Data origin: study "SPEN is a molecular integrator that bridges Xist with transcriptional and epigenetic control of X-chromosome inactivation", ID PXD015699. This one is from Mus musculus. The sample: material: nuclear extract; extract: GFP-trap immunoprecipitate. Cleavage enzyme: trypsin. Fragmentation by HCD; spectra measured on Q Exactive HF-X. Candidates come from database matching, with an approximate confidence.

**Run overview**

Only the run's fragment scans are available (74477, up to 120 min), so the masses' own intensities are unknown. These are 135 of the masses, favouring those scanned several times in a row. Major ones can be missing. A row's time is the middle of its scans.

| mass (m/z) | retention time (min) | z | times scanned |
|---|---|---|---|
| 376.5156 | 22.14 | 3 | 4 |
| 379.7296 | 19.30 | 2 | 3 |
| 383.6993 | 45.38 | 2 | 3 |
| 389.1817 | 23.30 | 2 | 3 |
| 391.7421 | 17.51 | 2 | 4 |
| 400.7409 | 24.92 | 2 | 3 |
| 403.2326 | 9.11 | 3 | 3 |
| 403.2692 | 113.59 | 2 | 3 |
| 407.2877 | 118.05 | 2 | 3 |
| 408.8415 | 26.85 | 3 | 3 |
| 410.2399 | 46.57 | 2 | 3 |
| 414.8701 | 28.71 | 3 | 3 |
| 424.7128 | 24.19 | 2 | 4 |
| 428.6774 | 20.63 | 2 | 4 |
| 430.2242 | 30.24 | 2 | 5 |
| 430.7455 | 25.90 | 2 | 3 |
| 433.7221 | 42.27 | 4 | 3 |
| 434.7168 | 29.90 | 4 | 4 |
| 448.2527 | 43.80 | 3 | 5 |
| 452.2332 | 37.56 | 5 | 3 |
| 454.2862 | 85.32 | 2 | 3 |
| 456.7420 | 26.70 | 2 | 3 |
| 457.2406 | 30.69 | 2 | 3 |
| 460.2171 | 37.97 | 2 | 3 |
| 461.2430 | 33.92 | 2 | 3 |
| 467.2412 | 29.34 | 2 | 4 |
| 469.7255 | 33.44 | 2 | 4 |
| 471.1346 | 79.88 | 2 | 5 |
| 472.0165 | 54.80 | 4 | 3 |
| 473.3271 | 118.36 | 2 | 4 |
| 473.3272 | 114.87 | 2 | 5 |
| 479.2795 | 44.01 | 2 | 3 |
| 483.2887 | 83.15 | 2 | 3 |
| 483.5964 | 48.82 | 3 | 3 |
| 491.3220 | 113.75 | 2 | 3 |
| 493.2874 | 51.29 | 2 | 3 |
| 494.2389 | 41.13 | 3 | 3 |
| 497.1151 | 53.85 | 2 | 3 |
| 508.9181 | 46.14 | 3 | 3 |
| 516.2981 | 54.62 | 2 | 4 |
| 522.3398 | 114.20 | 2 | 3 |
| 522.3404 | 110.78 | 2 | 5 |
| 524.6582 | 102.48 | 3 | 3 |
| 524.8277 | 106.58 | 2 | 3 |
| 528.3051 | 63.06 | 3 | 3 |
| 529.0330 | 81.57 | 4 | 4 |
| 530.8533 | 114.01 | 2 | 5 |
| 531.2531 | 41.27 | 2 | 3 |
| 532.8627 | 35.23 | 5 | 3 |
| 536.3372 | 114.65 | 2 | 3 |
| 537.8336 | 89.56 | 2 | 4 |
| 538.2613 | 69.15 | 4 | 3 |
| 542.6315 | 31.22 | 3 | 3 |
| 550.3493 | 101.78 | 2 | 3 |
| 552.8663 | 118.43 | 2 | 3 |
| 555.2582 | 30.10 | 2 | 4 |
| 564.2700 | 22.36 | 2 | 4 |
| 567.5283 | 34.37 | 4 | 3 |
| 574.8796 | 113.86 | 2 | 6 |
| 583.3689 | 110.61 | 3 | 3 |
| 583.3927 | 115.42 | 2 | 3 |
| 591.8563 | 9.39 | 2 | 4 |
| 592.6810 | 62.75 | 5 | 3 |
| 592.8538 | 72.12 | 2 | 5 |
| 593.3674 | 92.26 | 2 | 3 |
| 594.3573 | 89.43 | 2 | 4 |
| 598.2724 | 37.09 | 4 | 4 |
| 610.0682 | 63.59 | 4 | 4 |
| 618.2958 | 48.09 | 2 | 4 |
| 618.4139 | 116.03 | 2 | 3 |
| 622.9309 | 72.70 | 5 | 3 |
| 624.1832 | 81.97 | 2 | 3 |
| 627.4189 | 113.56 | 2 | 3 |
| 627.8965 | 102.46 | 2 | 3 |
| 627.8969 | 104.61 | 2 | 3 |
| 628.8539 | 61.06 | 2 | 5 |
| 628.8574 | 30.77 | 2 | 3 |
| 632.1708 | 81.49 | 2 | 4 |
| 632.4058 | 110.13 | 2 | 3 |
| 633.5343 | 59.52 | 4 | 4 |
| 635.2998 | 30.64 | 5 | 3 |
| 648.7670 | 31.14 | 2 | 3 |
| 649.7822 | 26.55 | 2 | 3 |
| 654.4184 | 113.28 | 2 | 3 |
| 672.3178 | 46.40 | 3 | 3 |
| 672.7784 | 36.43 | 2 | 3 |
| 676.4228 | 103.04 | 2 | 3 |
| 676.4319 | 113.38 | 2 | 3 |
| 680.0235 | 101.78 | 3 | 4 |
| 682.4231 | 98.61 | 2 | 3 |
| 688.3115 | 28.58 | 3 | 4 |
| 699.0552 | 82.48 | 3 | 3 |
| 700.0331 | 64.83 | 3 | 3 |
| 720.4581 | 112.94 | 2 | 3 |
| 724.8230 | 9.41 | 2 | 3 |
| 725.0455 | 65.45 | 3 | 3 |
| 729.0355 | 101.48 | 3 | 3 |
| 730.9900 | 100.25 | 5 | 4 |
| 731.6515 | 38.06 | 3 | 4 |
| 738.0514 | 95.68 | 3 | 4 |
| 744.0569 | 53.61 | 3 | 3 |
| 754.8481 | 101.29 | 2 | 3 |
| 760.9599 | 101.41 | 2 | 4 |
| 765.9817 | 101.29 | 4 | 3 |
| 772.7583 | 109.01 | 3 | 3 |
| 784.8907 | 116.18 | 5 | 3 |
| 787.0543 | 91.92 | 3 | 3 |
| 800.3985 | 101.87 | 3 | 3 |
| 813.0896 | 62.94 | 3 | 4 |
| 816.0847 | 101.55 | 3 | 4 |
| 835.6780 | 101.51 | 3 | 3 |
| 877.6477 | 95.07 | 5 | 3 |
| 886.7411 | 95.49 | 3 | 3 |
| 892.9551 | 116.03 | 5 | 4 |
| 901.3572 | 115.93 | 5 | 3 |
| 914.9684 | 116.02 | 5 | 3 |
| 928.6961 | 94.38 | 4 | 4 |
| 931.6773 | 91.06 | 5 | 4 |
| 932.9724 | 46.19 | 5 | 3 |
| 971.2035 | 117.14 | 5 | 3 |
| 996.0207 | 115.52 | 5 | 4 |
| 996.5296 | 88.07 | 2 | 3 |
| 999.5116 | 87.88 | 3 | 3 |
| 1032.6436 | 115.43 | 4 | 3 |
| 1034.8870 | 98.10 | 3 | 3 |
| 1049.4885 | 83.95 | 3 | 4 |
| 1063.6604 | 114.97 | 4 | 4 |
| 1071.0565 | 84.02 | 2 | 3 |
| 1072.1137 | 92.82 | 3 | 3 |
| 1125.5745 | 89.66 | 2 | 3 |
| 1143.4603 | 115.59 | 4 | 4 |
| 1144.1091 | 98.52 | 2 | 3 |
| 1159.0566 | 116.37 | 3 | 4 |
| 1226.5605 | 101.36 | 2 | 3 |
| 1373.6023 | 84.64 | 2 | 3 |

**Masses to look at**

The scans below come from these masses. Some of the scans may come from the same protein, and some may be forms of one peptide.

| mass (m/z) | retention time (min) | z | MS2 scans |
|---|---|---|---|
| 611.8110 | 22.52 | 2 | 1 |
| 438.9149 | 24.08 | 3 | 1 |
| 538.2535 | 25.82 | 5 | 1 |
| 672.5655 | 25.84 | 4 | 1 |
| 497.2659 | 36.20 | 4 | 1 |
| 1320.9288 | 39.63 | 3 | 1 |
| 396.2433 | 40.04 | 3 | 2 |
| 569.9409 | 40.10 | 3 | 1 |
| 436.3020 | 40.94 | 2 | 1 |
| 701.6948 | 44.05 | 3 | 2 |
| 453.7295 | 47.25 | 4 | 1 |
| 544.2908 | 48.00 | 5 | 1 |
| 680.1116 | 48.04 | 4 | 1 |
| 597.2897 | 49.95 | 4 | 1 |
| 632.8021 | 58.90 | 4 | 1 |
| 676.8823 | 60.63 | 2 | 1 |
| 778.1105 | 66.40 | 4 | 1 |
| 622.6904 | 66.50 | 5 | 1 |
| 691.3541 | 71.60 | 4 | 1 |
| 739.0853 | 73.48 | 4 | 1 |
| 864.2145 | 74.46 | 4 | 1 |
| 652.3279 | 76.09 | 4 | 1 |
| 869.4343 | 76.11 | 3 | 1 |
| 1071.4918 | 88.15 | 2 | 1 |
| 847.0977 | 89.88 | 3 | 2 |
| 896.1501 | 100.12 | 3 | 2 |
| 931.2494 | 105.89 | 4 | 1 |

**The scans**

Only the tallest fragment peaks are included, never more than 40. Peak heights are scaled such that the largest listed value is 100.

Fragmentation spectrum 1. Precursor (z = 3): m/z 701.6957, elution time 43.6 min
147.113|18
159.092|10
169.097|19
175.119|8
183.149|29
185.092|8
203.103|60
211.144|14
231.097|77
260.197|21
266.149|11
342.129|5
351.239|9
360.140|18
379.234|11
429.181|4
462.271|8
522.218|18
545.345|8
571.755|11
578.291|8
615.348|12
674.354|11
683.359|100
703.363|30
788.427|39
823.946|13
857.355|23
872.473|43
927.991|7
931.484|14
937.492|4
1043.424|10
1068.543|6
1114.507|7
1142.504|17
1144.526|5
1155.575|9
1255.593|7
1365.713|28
Candidate peptides:
1. TEEPAPIPISHSAASPQGSVK [99%]
Source protein: Sal-like protein 1 (Sall1, Q9ER74)
Marked peaks: 147.11 = y1, 169.10 = PA internal, 183.15 = PI-CO internal, 185.09 = SP internal, 203.10 = a2, 211.14 = PI internal, 231.10 = b2, 266.15 = PAP internal, 342.13 = b3-H2O, 360.14 = b3, 379.23 = PAPI internal, 578.29 = y12^2, 615.35 = y6, 674.35 = y14-H2O^2, 683.36 = y14^2, 788.43 = y16^2, 823.95 = y17^2, 872.47 = y18^2, 927.99 = y19-H2O^2, 931.48 = y10, 1068.54 = y11, 1155.58 = y12, 1365.71 = y14

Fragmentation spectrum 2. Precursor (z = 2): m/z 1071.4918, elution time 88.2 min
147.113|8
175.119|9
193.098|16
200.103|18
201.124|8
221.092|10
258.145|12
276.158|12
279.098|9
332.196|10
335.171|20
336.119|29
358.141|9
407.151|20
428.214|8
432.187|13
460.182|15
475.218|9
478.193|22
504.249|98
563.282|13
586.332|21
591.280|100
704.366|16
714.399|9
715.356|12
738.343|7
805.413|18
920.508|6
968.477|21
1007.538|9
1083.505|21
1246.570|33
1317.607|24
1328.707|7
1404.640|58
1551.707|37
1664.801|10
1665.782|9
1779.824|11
Candidate peptides:
1. AAGYDLFSAYDYTISPMEK [99%]
Source protein: Deoxyuridine 5'-triphosphate nucleotidohydrolase (Dut, Q9CQ43)
Marked peaks: 147.11 = y1, 193.10 = GY-CO internal, 200.10 = b3, 201.12 = IS internal, 221.09 = GY internal, 258.15 = y2-H2O, 276.16 = y2, 279.10 = YD internal, 336.12 = GYD internal, 358.14 = PME internal, 460.18 = b5-H2O, 478.19 = b5, 504.25 = y4, 563.28 = a6, 591.28 = b6, 704.37 = y6, 738.34 = b7, 805.41 = y7, 968.48 = y8, 1083.51 = y9, 1246.57 = y10, 1317.61 = y11, 1404.64 = y12, 1551.71 = b14, 1664.80 = y14, 1779.82 = y15

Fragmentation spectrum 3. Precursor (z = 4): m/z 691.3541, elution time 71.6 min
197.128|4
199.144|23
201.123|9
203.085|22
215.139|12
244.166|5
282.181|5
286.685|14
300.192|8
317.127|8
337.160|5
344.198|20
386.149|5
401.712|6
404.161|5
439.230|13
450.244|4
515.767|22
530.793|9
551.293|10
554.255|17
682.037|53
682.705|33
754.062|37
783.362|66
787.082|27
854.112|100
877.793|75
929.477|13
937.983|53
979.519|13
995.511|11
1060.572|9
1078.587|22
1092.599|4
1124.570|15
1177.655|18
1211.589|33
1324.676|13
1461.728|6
Candidate peptides:
1. MANSVTDLRVTGMLKDVEDDLQRR [90%]
Source protein: N-alpha-acetyltransferase 35, NatC auxiliary subunit (Naa35, Q6PHQ8)
Marked peaks: 201.12 = VT internal, 203.09 = b2, 286.69 = y4^2, 317.13 = b3, 344.20 = y5^2, 386.15 = b4-H2O, 401.71 = y6^2, 404.16 = b4, 515.77 = y8^2, 682.04 = y17^3, 754.06 = y19^3, 787.08 = y20^3, 854.11 = y22^3, 877.79 = y23^3
Further peaks fit a co-eluting peptide: VVTLAQHISEVITQDYTR/3 at m/z 691.70, with 199.14 = b2, 300.19 = b3, 439.23 = y3, 554.26 = y4, 783.36 = y6, 995.51 = y8, 1078.59 = b10, 1177.66 = b11, 1211.59 = y10, 1324.68 = y11, 1461.73 = y12

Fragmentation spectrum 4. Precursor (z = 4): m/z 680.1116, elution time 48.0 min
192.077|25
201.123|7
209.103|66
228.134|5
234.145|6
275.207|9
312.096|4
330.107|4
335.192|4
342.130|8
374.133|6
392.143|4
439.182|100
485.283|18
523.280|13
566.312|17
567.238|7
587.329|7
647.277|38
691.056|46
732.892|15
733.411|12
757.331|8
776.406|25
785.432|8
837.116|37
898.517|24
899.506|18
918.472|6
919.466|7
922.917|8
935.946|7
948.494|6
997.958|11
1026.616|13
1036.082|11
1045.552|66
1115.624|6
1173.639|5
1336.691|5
Candidate peptides:
1. AHPPEDPRLSFPSIKPDTDQTLKK [90%]
Source protein: Zinc finger protein ubi-d4 (Dpf2, Q61103)
Marked peaks: 201.12 = LS internal, 209.10 = b2, 275.21 = y2, 342.13 = PED internal, 439.18 = PPED internal, 523.28 = y9^2, 587.33 = y10^2, 647.28 = b6, 691.06 = y18^3, 837.12 = y22^3, 948.49 = y8, 1036.08 = y18^2, 1045.55 = y9, 1173.64 = y10

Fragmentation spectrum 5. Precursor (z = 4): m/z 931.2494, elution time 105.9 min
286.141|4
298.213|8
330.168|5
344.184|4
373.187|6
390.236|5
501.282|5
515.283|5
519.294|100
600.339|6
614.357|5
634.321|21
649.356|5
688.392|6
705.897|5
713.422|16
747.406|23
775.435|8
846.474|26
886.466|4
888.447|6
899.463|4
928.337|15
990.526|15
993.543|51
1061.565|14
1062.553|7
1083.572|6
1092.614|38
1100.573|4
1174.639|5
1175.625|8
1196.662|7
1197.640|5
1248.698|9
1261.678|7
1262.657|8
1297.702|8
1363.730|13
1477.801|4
Candidate peptides:
1. TSANPLTTLSSHLSQQLAVAAGLAQSLASQSANISGVK [60%]
Source protein: Sal-like protein 1 (Sall1, Q9ER74), if the peptide is right
Marked peaks: 390.24 = y4, 600.34 = y6-NH3, 775.44 = y8, 886.47 = y9-NH3, 990.53 = y10, 1061.57 = y11, 1092.61 = y23^2, 1174.64 = y12, 1261.68 = y13

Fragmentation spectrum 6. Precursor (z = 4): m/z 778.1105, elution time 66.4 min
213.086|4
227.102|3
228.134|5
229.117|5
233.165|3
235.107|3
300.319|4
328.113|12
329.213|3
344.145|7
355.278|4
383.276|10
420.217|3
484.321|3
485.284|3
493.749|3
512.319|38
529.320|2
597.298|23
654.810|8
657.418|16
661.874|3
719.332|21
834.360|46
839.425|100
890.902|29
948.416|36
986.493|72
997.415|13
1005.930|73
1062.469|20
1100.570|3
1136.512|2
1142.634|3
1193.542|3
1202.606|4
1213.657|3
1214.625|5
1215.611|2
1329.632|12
Candidate peptides:
1. RIIEPDDFLDDLDDEDYEEDTPKRR [99%]
Source protein: Zinc finger protein ubi-d4 (Dpf2, Q61103)
Marked peaks: 213.09 = PD internal, 227.10 = EP internal, 229.12 = LD internal, 328.11 = PDD internal, 329.21 = y5^2, 344.15 = LDD internal, 355.28 = a3, 383.28 = b3, 420.22 = b7^2, 484.32 = a4, 493.75 = b8^2, 512.32 = b4, 597.30 = y9^2, 654.81 = y10^2, 657.42 = y5, 719.33 = y11^2, 834.36 = y13^2, 839.43 = b7, 890.90 = y14^2, 948.42 = y15^2, 986.49 = b8, 997.42 = y16-NH3^2, 1005.93 = y16^2, 1062.47 = y17^2, 1329.63 = b11

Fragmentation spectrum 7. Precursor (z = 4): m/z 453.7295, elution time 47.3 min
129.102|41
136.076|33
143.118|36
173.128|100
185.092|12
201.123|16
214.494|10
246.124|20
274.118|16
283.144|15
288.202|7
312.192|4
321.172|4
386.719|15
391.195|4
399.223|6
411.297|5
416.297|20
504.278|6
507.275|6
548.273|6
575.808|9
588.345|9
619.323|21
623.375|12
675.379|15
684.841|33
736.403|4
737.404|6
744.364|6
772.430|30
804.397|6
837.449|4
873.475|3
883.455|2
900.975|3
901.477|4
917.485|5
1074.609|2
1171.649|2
Candidate peptides:
1. GLSWMSHLRPGQASER [90%]
Source protein: Pogo transposable element with ZNF domain (Pogz, Q8BZH4)
Marked peaks: 143.12 = a2, 391.20 = y3, 507.28 = y9^2, 575.81 = y10^2, 619.32 = y11^2, 684.84 = y12^2, 744.36 = y7
Further peaks fit a co-eluting peptide: TVYFKPSLTPSGDLRK/4 at m/z 453.00, with 201.12 = b2, 416.30 = y3, 588.35 = y5, 675.38 = y6, 736.40 = b6, 772.43 = y7, 873.48 = y8

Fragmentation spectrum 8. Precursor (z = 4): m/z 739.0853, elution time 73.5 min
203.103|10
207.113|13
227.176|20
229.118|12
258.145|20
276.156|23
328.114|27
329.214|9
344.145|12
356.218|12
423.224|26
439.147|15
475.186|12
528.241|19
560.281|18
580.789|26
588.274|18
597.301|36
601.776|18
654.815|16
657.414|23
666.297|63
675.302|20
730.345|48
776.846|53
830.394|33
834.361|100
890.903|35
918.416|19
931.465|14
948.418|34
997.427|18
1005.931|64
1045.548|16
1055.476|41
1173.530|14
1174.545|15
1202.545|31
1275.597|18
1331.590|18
Against scan 6, the neutral mass is about 156.10 Da lighter. Recurring here: that scan's y5, y5^2, y9^2, y10^2, y13^2, y14^2, y15^2 and y16^2. Moved by the same mass: that scan's b3 to 227.18 (b2 here), b4 to 356.22 (b3 here), b8 to 830.39 (b7 here), b11 to 1173.53 (b10 here).
Candidate peptides:
1. IIEPDDFLDDLDDEDYEEDTPKRR [90%]
Source protein: Zinc finger protein ubi-d4 (Dpf2, Q61103)
Marked peaks: 227.18 = b2, 229.12 = LD internal, 328.11 = PDD internal, 329.21 = y5^2, 344.15 = LDD internal, 356.22 = b3, 475.19 = PDDF internal, 597.30 = y9^2, 654.82 = y10^2, 657.41 = y5, 776.85 = y12^2, 830.39 = b7, 834.36 = y13^2, 890.90 = y14^2, 948.42 = y15^2, 1005.93 = y16^2, 1173.53 = b10

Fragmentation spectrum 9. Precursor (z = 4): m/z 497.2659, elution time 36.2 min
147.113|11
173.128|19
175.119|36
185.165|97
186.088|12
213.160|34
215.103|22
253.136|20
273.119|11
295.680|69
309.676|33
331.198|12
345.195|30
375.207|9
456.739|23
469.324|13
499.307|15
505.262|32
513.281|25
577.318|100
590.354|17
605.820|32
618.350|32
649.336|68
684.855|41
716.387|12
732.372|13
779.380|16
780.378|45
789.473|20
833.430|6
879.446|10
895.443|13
Candidate peptides:
1. HRGPGLASGQLYSYPARR [99%]
Source protein: Zinc finger protein ubi-d4 (Dpf2, Q61103)
Marked peaks: 175.12 = y1, 186.09 = GQ internal, 253.14 = b5^2, 273.12 = SGQ internal, 309.68 = b6^2, 345.20 = b7^2, 375.21 = y6^2, 456.74 = y7^2, 499.31 = y4, 505.26 = b5, 513.28 = y8^2, 577.32 = y9^2, 590.35 = a6, 605.82 = y10^2, 618.35 = b6, 649.34 = y11^2, 684.86 = y12^2, 732.37 = y6-NH3, 833.43 = b9, 895.44 = y7-NH3

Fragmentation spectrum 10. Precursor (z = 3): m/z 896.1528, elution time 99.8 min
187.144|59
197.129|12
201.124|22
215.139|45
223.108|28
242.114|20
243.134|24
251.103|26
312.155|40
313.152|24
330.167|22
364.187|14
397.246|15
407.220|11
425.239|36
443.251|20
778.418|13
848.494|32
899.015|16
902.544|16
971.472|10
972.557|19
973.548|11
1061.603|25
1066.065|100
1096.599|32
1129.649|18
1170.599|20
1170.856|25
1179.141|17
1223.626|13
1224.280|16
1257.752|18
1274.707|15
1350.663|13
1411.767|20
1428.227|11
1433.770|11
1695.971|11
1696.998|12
Candidate peptides:
1. ELSLLPSSSTFLHNVGLLENQFIK [90%]
Source protein: Ubiquitin carboxyl-terminal hydrolase 26 (Usp26, Q99MX1)
Marked peaks: 201.12 = LS internal, 215.14 = a2, 243.13 = b2, 312.16 = b3-H2O, 330.17 = b3, 425.24 = b4-H2O, 443.25 = b4, 778.42 = y6, 1061.60 = y9, 1066.07 = y19^2, 1179.14 = y21^2, 1274.71 = y11, 1411.77 = y12

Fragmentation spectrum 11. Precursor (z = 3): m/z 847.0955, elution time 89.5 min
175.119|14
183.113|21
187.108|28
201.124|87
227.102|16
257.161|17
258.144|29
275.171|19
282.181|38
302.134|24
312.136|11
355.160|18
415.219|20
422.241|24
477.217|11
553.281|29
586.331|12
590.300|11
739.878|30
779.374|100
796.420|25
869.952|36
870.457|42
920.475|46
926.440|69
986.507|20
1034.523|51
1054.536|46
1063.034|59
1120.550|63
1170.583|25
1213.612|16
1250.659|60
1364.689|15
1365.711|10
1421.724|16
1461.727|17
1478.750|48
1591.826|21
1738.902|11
Candidate peptides:
1. LSVDGPMTFLGGNPVKFPEMFQK [99%]
Source protein: Sal-like protein 1 (Sall1, Q9ER74)
Marked peaks: 183.11 = b2-H2O, 187.11 = SV internal, 201.12 = b2, 227.10 = PE internal, 257.16 = y2-H2O, 258.14 = y2-NH3, 275.17 = y2, 282.18 = b3-H2O, 302.13 = SVD internal, 415.22 = b4, 422.24 = y3, 477.22 = PMTF internal, 553.28 = y4, 590.30 = PMTFL internal, 739.88 = y13^2, 779.37 = y6, 796.42 = y14^2, 869.95 = y15^2, 870.46 = y15^2 isotope, 920.48 = y16^2, 926.44 = y7, 1034.52 = y18^2, 1054.54 = y8, 1063.03 = y19^2, 1120.55 = y20^2, 1213.61 = y22^2, 1250.66 = y10, 1364.69 = y11, 1421.72 = y12, 1461.73 = y13-NH3, 1478.75 = y13, 1591.83 = y14, 1738.90 = y15

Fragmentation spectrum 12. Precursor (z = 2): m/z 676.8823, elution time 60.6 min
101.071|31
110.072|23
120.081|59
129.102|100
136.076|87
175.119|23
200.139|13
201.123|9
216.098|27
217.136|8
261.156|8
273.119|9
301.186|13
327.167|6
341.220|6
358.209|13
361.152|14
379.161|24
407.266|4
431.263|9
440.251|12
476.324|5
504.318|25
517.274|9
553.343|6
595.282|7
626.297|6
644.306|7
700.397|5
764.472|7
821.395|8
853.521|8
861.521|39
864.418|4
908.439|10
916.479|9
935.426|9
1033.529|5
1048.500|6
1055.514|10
Candidate peptides:
1. NTYLPPPLVPNK [99%]
Source protein: Pogo transposable element with ZNF domain (Pogz, Q8BZH4)
Marked peaks: 129.10 = y1-H2O, 136.08 = immonium Y, 216.10 = b2, 261.16 = y2, 358.21 = y3, 361.15 = b3-H2O, 379.16 = b3, 407.27 = PPLV internal, 431.26 = y8^2, 440.25 = y4-NH3, 504.32 = PPPLV internal, 764.47 = y7, 861.52 = y8

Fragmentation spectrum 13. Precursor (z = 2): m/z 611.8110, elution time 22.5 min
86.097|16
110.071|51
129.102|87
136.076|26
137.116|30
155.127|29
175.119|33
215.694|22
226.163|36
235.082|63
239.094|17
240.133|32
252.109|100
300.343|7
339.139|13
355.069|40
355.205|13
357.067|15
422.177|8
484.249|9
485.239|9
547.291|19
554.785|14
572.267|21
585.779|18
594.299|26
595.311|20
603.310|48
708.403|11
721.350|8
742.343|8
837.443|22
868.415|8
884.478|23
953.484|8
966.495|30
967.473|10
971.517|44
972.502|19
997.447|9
Candidate peptides:
1. NHSTVTVEEAK[Label:13C(6)15N(2)] [99%]
Source protein: Tripartite motif-containing protein 29 (Trim29, Q8R2Q0)
Marked peaks: 110.07 = immonium H, 137.12 = y1-H2O, 155.13 = y1, 226.16 = y2, 235.08 = b2-NH3, 252.11 = b2, 339.14 = b3, 355.21 = y3, 422.18 = b4-H2O, 484.25 = y4, 554.79 = y10^2, 721.35 = b7-H2O, 868.42 = b8, 884.48 = y8, 971.52 = y9, 997.45 = b9

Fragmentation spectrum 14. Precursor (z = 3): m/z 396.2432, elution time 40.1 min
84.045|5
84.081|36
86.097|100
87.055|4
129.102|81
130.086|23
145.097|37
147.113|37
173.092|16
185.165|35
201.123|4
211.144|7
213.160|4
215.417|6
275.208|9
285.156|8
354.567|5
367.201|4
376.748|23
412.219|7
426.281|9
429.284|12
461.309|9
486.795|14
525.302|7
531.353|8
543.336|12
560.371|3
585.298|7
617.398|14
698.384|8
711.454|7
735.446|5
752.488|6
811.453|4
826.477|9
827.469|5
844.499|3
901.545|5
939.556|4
Candidate peptides:
1. TALGNLGVSVKK [99%]
Source protein: DNA-directed RNA polymerase I subunit RPA34 (Polr1g, Q76KJ5)
Marked peaks: 84.08 = immonium K-NH3, 86.10 = immonium L/I, 87.06 = immonium N, 129.10 = y1-H2O, 130.09 = y1-NH3, 145.10 = a2, 147.11 = y1, 173.09 = b2, 275.21 = y2, 285.16 = LGN internal, 461.31 = y4, 543.34 = y11^2, 560.37 = y5, 617.40 = y6, 901.55 = y9

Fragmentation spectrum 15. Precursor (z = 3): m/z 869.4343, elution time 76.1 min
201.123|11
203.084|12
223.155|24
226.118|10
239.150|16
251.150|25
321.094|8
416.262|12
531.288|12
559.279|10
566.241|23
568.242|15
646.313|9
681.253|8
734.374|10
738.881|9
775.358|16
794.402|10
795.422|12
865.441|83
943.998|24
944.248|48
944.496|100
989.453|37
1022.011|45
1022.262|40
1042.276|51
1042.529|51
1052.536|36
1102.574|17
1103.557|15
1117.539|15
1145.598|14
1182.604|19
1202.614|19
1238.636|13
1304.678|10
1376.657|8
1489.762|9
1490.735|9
Candidate peptides:
1. MANSVTDLRVTGMLKDVEDDLQR [99%]
Source protein: N-alpha-acetyltransferase 35, NatC auxiliary subunit (Naa35, Q6PHQ8)
Marked peaks: 203.08 = b2, 416.26 = y3, 531.29 = y4, 559.28 = y9^2, 646.31 = y5, 775.36 = y6, 944.50 = y16^2, 989.45 = y8, 1052.54 = y18^2, 1117.54 = y9, 1145.60 = y20^2, 1202.61 = y21^2, 1376.66 = b13, 1489.76 = b14

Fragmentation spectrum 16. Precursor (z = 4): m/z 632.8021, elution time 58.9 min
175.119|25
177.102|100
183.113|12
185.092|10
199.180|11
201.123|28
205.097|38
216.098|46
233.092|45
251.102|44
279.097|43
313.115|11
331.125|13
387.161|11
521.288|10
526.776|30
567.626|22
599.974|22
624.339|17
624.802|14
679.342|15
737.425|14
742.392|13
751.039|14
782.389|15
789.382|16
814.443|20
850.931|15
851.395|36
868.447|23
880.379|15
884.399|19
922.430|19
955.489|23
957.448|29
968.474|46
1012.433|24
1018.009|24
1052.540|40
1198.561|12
Candidate peptides:
1. YDSQVAEENRFHPSMLSNYLK [90%]
Source protein: mRNA-capping enzyme (Rngtt, O55236)
Marked peaks: 251.10 = a2, 279.10 = b2, 313.12 = DSQ-H2O internal, 331.13 = DSQ internal, 526.78 = y9^2, 624.34 = y5, 737.43 = y6, 868.45 = y7, 955.49 = y8, 968.47 = y16^2, 1018.01 = y17^2, 1052.54 = y9

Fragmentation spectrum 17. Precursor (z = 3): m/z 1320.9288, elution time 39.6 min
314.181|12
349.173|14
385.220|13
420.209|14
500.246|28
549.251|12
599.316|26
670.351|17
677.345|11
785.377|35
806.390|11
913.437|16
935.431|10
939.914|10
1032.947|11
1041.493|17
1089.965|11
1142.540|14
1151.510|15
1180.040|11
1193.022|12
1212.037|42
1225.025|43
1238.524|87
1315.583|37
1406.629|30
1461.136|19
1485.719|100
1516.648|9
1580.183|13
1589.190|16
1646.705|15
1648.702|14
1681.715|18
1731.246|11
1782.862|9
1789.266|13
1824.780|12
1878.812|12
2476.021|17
Candidate peptides:
1. GKQADVADQQTTELPAENGETENQSPASEEEKEAKSD [99%]
Source protein: Non-histone chromosomal protein HMG-14 (Hmgn1, P18608)
Marked peaks: 314.18 = b3, 349.17 = y3, 385.22 = b4, 420.21 = y4, 500.25 = b5, 549.25 = y5, 599.32 = b6, 670.35 = b7, 677.35 = y6, 785.38 = b8, 806.39 = y7, 913.44 = b9, 935.43 = y8, 939.91 = y17^2, 1032.95 = y19^2, 1041.49 = b10, 1089.97 = y20^2, 1142.54 = b11, 1151.51 = y10, 1238.52 = y23^2, 1406.63 = y13, 1485.72 = b14, 1580.18 = y29-NH3^2, 1681.72 = y31^2, 1731.25 = y32^2, 1782.86 = b17, 1878.81 = y17

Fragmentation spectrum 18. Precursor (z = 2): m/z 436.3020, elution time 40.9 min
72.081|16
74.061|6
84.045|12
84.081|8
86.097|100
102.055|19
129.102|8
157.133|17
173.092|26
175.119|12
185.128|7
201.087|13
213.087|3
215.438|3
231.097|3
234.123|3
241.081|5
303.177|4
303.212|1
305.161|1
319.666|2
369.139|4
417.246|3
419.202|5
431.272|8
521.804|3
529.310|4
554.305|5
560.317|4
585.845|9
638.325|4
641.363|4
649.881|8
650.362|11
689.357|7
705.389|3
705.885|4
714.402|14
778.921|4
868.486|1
Candidate peptides: unidentified

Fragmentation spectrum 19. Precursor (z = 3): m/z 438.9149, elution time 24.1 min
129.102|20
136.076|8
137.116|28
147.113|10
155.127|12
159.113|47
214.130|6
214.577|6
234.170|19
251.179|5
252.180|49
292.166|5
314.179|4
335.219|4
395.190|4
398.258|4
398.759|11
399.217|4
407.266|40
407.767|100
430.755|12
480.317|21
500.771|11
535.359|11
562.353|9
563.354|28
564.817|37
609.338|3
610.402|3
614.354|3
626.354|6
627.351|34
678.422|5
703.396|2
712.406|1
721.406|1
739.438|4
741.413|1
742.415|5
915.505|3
Candidate peptides:
1. SVGRPPGPYTRK [90%]
Source protein: Metal-response element-binding transcription factor 2 (Mtf2, Q02395)
Marked peaks: 129.10 = y1-H2O, 136.08 = immonium Y, 147.11 = y1, 159.11 = a2, 564.82 = y10^2, 614.35 = y11^2, 703.40 = y6-H2O, 721.41 = y6, 915.51 = y8

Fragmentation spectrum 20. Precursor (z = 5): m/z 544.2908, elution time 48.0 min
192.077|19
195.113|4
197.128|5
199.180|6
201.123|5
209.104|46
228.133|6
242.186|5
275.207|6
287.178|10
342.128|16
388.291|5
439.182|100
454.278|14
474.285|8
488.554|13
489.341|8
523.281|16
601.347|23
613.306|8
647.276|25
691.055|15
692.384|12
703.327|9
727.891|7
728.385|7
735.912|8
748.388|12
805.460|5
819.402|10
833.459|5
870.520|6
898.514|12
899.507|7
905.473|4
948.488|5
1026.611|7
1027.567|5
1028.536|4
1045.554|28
Same neutral mass as scan 4, in a different charge state and at about the same time. The peaks in common include that scan's b2, b6, y2, y8, y9, y9^2 and y18^3.
Candidate peptides:
1. AHPPEDPRLSFPSIKPDTDQTLKK [90%]
Source protein: Zinc finger protein ubi-d4 (Dpf2, Q61103)
Marked peaks: 209.10 = b2, 275.21 = y2, 342.13 = PED internal, 388.29 = y3, 439.18 = PPED internal, 454.28 = PRLS internal, 489.34 = y4, 523.28 = y9^2, 601.35 = PRLSF internal, 647.28 = b6, 691.06 = y18^3, 735.91 = y13^2, 833.46 = y7, 948.49 = y8, 1027.57 = y18-NH3^2, 1028.54 = y9-NH3, 1045.55 = y9

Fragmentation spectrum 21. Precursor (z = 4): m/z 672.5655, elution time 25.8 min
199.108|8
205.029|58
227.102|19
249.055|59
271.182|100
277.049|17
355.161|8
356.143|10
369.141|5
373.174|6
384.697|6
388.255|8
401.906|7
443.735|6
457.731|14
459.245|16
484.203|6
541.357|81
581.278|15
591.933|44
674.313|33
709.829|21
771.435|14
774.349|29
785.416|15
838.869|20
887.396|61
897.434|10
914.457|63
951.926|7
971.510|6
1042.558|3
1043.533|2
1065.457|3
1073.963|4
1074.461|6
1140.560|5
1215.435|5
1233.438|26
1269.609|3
Candidate peptides:
1. KAKEQEAEPEEQEEDSSSDPRLR [90%]
Source protein: Microfibrillar-associated protein 1A (Mfap1a, C0HKD8)
Marked peaks: 199.11 = EP-CO internal, 227.10 = EP internal, 271.18 = y4^2, 356.14 = EPE internal, 384.70 = b7-NH3^2, 457.73 = b8^2, 459.25 = y8^2, 484.20 = PEEQ internal, 541.36 = y4, 581.28 = y10^2, 591.93 = y15^3, 709.83 = y12^2, 774.35 = y13^2, 785.42 = b7, 838.87 = y14^2, 887.40 = y15^2, 897.43 = b8-NH3, 914.46 = b8, 951.93 = y16^2, 1140.56 = b10, 1269.61 = b11

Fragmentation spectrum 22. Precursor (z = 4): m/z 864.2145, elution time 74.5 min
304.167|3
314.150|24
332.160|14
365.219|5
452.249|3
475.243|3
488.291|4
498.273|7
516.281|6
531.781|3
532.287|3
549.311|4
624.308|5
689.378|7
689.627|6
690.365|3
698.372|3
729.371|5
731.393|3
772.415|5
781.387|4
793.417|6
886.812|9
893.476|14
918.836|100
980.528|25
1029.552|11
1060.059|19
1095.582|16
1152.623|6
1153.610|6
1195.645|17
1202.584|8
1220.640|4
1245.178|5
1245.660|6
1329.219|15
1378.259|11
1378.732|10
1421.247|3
Candidate peptides:
1. LAPSFPSPPAVSIASFVTVKRPGVTGENSNEVAK [90%]
Source protein: Pogo transposable element with ZNF domain (Pogz, Q8BZH4)
Marked peaks: 314.15 = PSF-H2O internal, 332.16 = PSF internal, 365.22 = PPAV internal, 452.25 = PPAVS internal, 498.27 = b5-H2O, 516.28 = b5, 729.37 = y14^2, 793.42 = y15^2, 893.48 = y17^2, 918.84 = y27^3, 1060.06 = y20^2, 1095.58 = y21^2, 1195.65 = y23^2, 1245.18 = y24^2, 1329.22 = y26^2, 1421.25 = y28^2

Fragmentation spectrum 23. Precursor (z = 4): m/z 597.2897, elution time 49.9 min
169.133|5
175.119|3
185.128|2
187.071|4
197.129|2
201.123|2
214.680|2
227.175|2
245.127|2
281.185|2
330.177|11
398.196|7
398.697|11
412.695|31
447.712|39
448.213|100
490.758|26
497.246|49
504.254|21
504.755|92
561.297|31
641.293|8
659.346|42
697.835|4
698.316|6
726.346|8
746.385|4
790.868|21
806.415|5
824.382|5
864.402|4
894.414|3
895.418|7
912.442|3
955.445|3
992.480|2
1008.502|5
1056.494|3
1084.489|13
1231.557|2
Candidate peptides:
1. RGAPDPRVDDDSLGEFPVSNSR [90%]
Source protein: Zinc finger protein ubi-d4 (Dpf2, Q61103)
Marked peaks: 175.12 = y1, 245.13 = y2-NH3, 330.18 = y6^2, 497.25 = b5, 641.29 = b12^2, 659.35 = y6, 697.84 = b13^2, 726.35 = b14^2, 790.87 = b15^2, 806.42 = y7, 864.40 = b16^2, 992.48 = y9

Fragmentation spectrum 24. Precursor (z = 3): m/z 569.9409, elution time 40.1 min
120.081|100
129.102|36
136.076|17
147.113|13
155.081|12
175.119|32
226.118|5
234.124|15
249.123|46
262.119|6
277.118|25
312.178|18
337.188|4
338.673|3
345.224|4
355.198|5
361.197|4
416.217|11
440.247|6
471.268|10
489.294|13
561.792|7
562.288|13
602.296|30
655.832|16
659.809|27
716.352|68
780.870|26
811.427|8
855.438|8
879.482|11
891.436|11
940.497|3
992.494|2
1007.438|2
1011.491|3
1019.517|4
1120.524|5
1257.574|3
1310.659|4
Candidate peptides:
1. FELDSEQVRYEHR [99%]
Source protein: N-alpha-acetyltransferase 35, NatC auxiliary subunit (Naa35, Q6PHQ8)
Marked peaks: 120.08 = immonium F, 136.08 = immonium Y, 175.12 = y1, 249.12 = a2, 277.12 = b2, 312.18 = y2, 602.30 = y9^2, 659.81 = y10^2, 716.35 = y11^2, 780.87 = y12^2

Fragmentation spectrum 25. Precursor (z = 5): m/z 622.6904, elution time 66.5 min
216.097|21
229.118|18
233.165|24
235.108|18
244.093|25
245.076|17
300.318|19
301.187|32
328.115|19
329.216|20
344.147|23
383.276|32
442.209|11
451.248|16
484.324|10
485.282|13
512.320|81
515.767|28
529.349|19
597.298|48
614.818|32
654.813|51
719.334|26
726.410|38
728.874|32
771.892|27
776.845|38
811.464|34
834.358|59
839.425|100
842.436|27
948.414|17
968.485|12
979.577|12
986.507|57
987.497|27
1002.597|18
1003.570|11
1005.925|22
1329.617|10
Same neutral mass as scan 6, at another charge and at about the same time. Shared peaks include that scan's b11, y5^2, y9^2, y10^2, y11^2, y13^2, y15^2 and y16^2.
Candidate peptides:
1. RIIEPDDFLDDLDDEDYEEDTPKRR [99%]
Source protein: Zinc finger protein ubi-d4 (Dpf2, Q61103)
Marked peaks: 229.12 = LD internal, 245.08 = DE internal, 328.12 = PDD internal, 329.22 = y5^2, 344.15 = LDD internal, 383.28 = b3, 451.25 = y7^2, 484.32 = a4, 512.32 = b4, 515.77 = y8^2, 597.30 = y9^2, 654.81 = y10^2, 719.33 = y11^2, 776.85 = y12^2, 834.36 = y13^2, 839.43 = b7, 948.41 = y15^2, 968.49 = b8-H2O, 986.51 = b8, 1005.93 = y16^2, 1329.62 = b11

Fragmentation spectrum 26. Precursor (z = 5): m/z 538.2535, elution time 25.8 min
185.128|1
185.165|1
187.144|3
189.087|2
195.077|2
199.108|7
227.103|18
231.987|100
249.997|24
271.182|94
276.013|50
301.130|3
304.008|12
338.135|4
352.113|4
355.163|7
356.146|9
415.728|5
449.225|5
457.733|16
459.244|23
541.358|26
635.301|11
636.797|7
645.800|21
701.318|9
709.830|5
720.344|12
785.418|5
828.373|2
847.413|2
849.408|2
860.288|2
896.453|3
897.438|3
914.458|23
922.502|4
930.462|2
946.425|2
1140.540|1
Same neutral mass as scan 21, in a different charge state and at about the same time. The peaks in common include scan 21's b7, b8, b8^2, y4, y4^2, y8^2 and y12^2.
Candidate peptides:
1. KAKEQEAEPEEQEEDSSSDPRLR [90%]
Source protein: Microfibrillar-associated protein 1A (Mfap1a, C0HKD8)
Marked peaks: 199.11 = EP-CO internal, 227.10 = EP internal, 271.18 = y4^2, 338.14 = EPE-H2O internal, 356.15 = EPE internal, 415.73 = y7^2, 457.73 = b8^2, 459.24 = y8^2, 541.36 = y4, 635.30 = b11^2, 636.80 = y11-H2O^2, 645.80 = y11^2, 701.32 = y12-NH3^2, 709.83 = y12^2, 785.42 = b7, 828.37 = b14^2, 896.45 = b8-H2O, 897.44 = b8-NH3, 914.46 = b8

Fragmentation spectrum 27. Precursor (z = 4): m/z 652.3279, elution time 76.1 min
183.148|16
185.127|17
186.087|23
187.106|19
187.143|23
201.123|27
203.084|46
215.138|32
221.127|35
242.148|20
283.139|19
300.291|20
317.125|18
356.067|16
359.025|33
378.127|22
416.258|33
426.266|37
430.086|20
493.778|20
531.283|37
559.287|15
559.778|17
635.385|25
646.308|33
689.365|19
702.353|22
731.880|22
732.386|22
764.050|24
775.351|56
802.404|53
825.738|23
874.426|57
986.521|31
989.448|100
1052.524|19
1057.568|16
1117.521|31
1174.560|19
The same neutral mass as scan 15, in a different charge state and at about the same time. The peaks in common include scan 15's b2, y3, y4, y5, y6, y8, y9 and y18^2.
Candidate peptides:
1. MANSVTDLRVTGMLKDVEDDLQR [90%]
Source protein: N-alpha-acetyltransferase 35, NatC auxiliary subunit (Naa35, Q6PHQ8)
Marked peaks: 203.08 = b2, 317.13 = b3, 416.26 = y3, 531.28 = y4, 646.31 = y5, 764.05 = y20^3, 775.35 = y6, 825.74 = y22^3, 874.43 = y7, 989.45 = y8, 1052.52 = y18^2, 1117.52 = y9

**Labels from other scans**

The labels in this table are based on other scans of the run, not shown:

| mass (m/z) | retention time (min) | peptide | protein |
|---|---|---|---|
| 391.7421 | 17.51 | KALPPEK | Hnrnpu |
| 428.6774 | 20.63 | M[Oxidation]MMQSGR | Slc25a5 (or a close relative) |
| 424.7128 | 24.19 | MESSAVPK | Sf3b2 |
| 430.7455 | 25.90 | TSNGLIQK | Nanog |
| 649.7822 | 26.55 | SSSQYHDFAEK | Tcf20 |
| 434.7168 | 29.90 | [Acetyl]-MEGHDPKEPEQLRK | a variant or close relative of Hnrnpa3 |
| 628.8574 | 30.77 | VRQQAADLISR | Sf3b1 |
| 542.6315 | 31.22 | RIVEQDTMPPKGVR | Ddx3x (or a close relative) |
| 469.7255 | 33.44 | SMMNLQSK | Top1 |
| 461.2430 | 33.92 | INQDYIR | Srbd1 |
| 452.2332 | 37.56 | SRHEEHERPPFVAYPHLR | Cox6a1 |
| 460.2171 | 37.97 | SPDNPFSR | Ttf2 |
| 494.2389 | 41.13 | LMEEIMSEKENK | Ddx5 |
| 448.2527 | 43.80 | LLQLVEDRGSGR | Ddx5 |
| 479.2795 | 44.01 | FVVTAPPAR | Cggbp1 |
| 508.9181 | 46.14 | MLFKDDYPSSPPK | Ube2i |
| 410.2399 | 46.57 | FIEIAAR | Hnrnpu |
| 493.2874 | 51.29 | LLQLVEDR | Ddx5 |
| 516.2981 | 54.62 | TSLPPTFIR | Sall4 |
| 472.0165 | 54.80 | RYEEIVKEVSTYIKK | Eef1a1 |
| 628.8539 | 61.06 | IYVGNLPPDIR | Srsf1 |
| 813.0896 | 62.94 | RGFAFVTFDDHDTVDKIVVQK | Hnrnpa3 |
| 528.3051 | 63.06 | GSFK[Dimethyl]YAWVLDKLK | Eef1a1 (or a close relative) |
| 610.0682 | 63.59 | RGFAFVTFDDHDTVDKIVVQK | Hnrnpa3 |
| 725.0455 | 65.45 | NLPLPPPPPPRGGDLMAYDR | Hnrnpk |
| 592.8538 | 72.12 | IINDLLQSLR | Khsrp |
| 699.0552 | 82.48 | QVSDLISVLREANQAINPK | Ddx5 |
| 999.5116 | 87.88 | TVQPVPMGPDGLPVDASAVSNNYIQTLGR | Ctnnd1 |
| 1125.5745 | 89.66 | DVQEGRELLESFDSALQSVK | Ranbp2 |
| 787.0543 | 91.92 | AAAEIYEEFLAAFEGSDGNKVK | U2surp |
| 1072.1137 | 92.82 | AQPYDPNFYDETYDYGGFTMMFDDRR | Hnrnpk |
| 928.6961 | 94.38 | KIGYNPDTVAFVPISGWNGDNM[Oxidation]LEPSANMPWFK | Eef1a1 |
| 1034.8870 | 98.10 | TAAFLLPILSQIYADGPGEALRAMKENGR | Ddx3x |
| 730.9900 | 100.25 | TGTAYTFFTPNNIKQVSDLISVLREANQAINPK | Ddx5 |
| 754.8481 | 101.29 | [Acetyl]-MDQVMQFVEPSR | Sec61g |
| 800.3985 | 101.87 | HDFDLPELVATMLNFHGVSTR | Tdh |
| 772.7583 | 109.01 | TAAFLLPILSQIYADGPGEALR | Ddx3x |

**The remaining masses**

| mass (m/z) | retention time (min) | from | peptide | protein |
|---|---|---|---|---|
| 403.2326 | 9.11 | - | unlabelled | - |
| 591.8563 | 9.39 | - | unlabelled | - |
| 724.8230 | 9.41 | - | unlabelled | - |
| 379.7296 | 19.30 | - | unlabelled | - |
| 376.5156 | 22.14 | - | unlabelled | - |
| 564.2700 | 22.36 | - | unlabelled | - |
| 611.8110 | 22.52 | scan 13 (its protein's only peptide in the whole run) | NHSTVTVEEAK[Label:13C(6)15N(2)] | Trim29 (rests on one peptide) |
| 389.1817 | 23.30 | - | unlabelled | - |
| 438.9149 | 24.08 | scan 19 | SVGRPPGPYTRK | Mtf2 |
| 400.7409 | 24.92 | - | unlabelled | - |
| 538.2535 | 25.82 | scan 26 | KAKEQEAEPEEQEEDSSSDPRLR | Mfap1a |
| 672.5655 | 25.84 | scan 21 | KAKEQEAEPEEQEEDSSSDPRLR | Mfap1a |
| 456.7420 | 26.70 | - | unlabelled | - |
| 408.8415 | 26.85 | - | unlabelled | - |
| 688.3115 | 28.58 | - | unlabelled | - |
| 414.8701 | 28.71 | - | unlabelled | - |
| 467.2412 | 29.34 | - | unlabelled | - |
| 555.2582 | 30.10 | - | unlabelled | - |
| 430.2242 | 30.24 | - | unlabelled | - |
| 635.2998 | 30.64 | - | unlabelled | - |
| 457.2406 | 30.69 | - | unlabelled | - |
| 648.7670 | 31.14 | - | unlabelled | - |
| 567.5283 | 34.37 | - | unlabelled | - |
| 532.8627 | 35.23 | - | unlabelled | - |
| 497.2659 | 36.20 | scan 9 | HRGPGLASGQLYSYPARR | Dpf2 |
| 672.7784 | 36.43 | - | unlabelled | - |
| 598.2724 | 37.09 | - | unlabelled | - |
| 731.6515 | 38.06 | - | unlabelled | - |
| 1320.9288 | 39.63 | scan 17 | GKQADVADQQTTELPAENGETENQSPASEEEKEAKSD | Hmgn1 |
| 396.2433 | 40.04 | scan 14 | TALGNLGVSVKK | Polr1g |
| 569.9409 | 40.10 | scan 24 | FELDSEQVRYEHR | Naa35 |
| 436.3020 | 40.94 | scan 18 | unlabelled | - |
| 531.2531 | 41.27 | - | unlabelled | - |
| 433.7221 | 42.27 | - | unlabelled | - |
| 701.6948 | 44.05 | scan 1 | TEEPAPIPISHSAASPQGSVK | Sall1 |
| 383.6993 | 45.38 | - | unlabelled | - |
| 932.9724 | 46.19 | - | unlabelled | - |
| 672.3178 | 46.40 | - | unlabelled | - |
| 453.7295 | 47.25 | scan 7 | GLSWMSHLRPGQASER | Pogz |
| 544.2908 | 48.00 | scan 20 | AHPPEDPRLSFPSIKPDTDQTLKK | Dpf2 |
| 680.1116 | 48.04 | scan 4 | AHPPEDPRLSFPSIKPDTDQTLKK | Dpf2 |
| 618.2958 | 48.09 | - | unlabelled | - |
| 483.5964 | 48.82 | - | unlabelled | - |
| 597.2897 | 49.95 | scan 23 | RGAPDPRVDDDSLGEFPVSNSR | Dpf2 |
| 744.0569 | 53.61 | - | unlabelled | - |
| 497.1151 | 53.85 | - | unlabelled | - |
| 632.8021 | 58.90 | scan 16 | YDSQVAEENRFHPSMLSNYLK | Rngtt |
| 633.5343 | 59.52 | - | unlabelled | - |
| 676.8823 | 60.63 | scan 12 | NTYLPPPLVPNK | Pogz |
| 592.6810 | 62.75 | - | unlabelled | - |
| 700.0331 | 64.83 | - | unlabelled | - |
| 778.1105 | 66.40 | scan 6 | RIIEPDDFLDDLDDEDYEEDTPKRR | Dpf2 |
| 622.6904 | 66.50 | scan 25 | RIIEPDDFLDDLDDEDYEEDTPKRR | Dpf2 |
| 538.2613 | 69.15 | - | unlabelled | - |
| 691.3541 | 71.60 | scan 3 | MANSVTDLRVTGMLKDVEDDLQRR | Naa35 |
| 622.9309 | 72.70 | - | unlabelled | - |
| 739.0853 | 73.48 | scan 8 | IIEPDDFLDDLDDEDYEEDTPKRR | Dpf2 |
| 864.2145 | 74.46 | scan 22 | LAPSFPSPPAVSIASFVTVKRPGVTGENSNEVAK | Pogz |
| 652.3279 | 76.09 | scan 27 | MANSVTDLRVTGMLKDVEDDLQR | Naa35 |
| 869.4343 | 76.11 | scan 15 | MANSVTDLRVTGMLKDVEDDLQR | Naa35 |
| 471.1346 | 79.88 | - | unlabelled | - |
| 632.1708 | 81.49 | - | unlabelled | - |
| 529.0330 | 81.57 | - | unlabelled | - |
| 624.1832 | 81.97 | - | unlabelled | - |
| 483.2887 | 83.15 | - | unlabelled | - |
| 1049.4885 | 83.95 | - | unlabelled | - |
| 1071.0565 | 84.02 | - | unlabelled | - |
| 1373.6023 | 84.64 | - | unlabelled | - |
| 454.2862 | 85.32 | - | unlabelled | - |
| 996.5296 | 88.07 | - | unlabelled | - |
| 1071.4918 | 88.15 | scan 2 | AAGYDLFSAYDYTISPMEK | Dut |
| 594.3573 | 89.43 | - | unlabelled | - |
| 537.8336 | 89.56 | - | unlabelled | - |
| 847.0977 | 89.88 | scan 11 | LSVDGPMTFLGGNPVKFPEMFQK | Sall1 |
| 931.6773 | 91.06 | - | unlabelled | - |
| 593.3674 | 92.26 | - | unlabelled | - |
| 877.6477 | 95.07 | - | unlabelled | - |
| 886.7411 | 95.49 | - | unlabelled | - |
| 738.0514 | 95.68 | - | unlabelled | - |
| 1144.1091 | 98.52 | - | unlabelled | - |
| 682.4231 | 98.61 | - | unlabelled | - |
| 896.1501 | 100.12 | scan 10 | ELSLLPSSSTFLHNVGLLENQFIK | Usp26 |
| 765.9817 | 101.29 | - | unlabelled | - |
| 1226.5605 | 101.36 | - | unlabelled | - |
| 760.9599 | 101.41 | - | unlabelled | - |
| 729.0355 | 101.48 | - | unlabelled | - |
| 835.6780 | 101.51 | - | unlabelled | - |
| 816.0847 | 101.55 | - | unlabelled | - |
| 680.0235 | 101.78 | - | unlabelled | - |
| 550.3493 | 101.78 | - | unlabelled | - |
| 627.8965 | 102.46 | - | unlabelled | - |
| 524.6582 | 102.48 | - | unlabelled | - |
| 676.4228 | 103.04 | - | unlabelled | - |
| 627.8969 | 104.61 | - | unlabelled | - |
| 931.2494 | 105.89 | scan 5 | TSANPLTTLSSHLSQQLAVAAGLAQSLASQSANISGVK (uncertain) | Sall1, if the peptide is right |
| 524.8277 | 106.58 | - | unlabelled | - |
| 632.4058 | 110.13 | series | likely a PEG-type polymer or detergent, one of a series with steps of C2H4O | - |
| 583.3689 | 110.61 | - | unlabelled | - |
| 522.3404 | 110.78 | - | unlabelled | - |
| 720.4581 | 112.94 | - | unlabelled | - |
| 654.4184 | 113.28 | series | likely a PEG-type polymer or detergent, one of a series with steps of C2H4O | - |
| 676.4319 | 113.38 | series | likely a PEG-type polymer or detergent, one of a series with steps of C2H4O | - |
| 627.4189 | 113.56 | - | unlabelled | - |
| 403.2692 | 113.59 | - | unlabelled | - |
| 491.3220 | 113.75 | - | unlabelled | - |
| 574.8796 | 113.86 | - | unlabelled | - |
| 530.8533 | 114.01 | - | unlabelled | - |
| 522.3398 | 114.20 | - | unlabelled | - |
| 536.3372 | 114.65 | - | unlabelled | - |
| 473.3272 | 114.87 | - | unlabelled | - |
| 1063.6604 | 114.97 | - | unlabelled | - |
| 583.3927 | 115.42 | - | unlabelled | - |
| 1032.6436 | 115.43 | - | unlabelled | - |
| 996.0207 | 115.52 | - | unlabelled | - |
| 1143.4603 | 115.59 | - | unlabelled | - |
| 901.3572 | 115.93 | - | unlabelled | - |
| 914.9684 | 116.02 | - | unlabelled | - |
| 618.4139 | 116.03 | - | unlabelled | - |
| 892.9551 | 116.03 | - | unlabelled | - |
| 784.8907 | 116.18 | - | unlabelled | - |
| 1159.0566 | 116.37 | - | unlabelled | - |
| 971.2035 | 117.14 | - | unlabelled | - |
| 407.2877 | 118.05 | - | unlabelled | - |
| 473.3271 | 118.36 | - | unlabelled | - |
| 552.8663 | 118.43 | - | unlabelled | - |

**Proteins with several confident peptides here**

- Scans 1 and 11: 2 peptides of Sal-like protein 1 (Sall1, Q9ER74). These scans cover residues 573-593 and 1196-1218 of its 1322 residues. Scan 5 may belong here too.
- Scans 3, 15, 24 and 27: 3 peptides of N-alpha-acetyltransferase 35, NatC auxiliary subunit (Naa35, Q6PHQ8). These scans cover residues 184-207 and 607-619 of its 725 residues.
- Scans 4, 6, 8, 9, 20, 23 and 25: 5 peptides of Zinc finger protein ubi-d4 (Dpf2, Q61103). These scans cover residues 61-78, 85-108, 131-152 and 156-180 of its 391 residues.
- Scans 7, 12 and 22: 3 peptides of Pogo transposable element with ZNF domain (Pogz, Q8BZH4). These scans cover residues 286-319, 845-860 and 868-879 of its 1409 residues.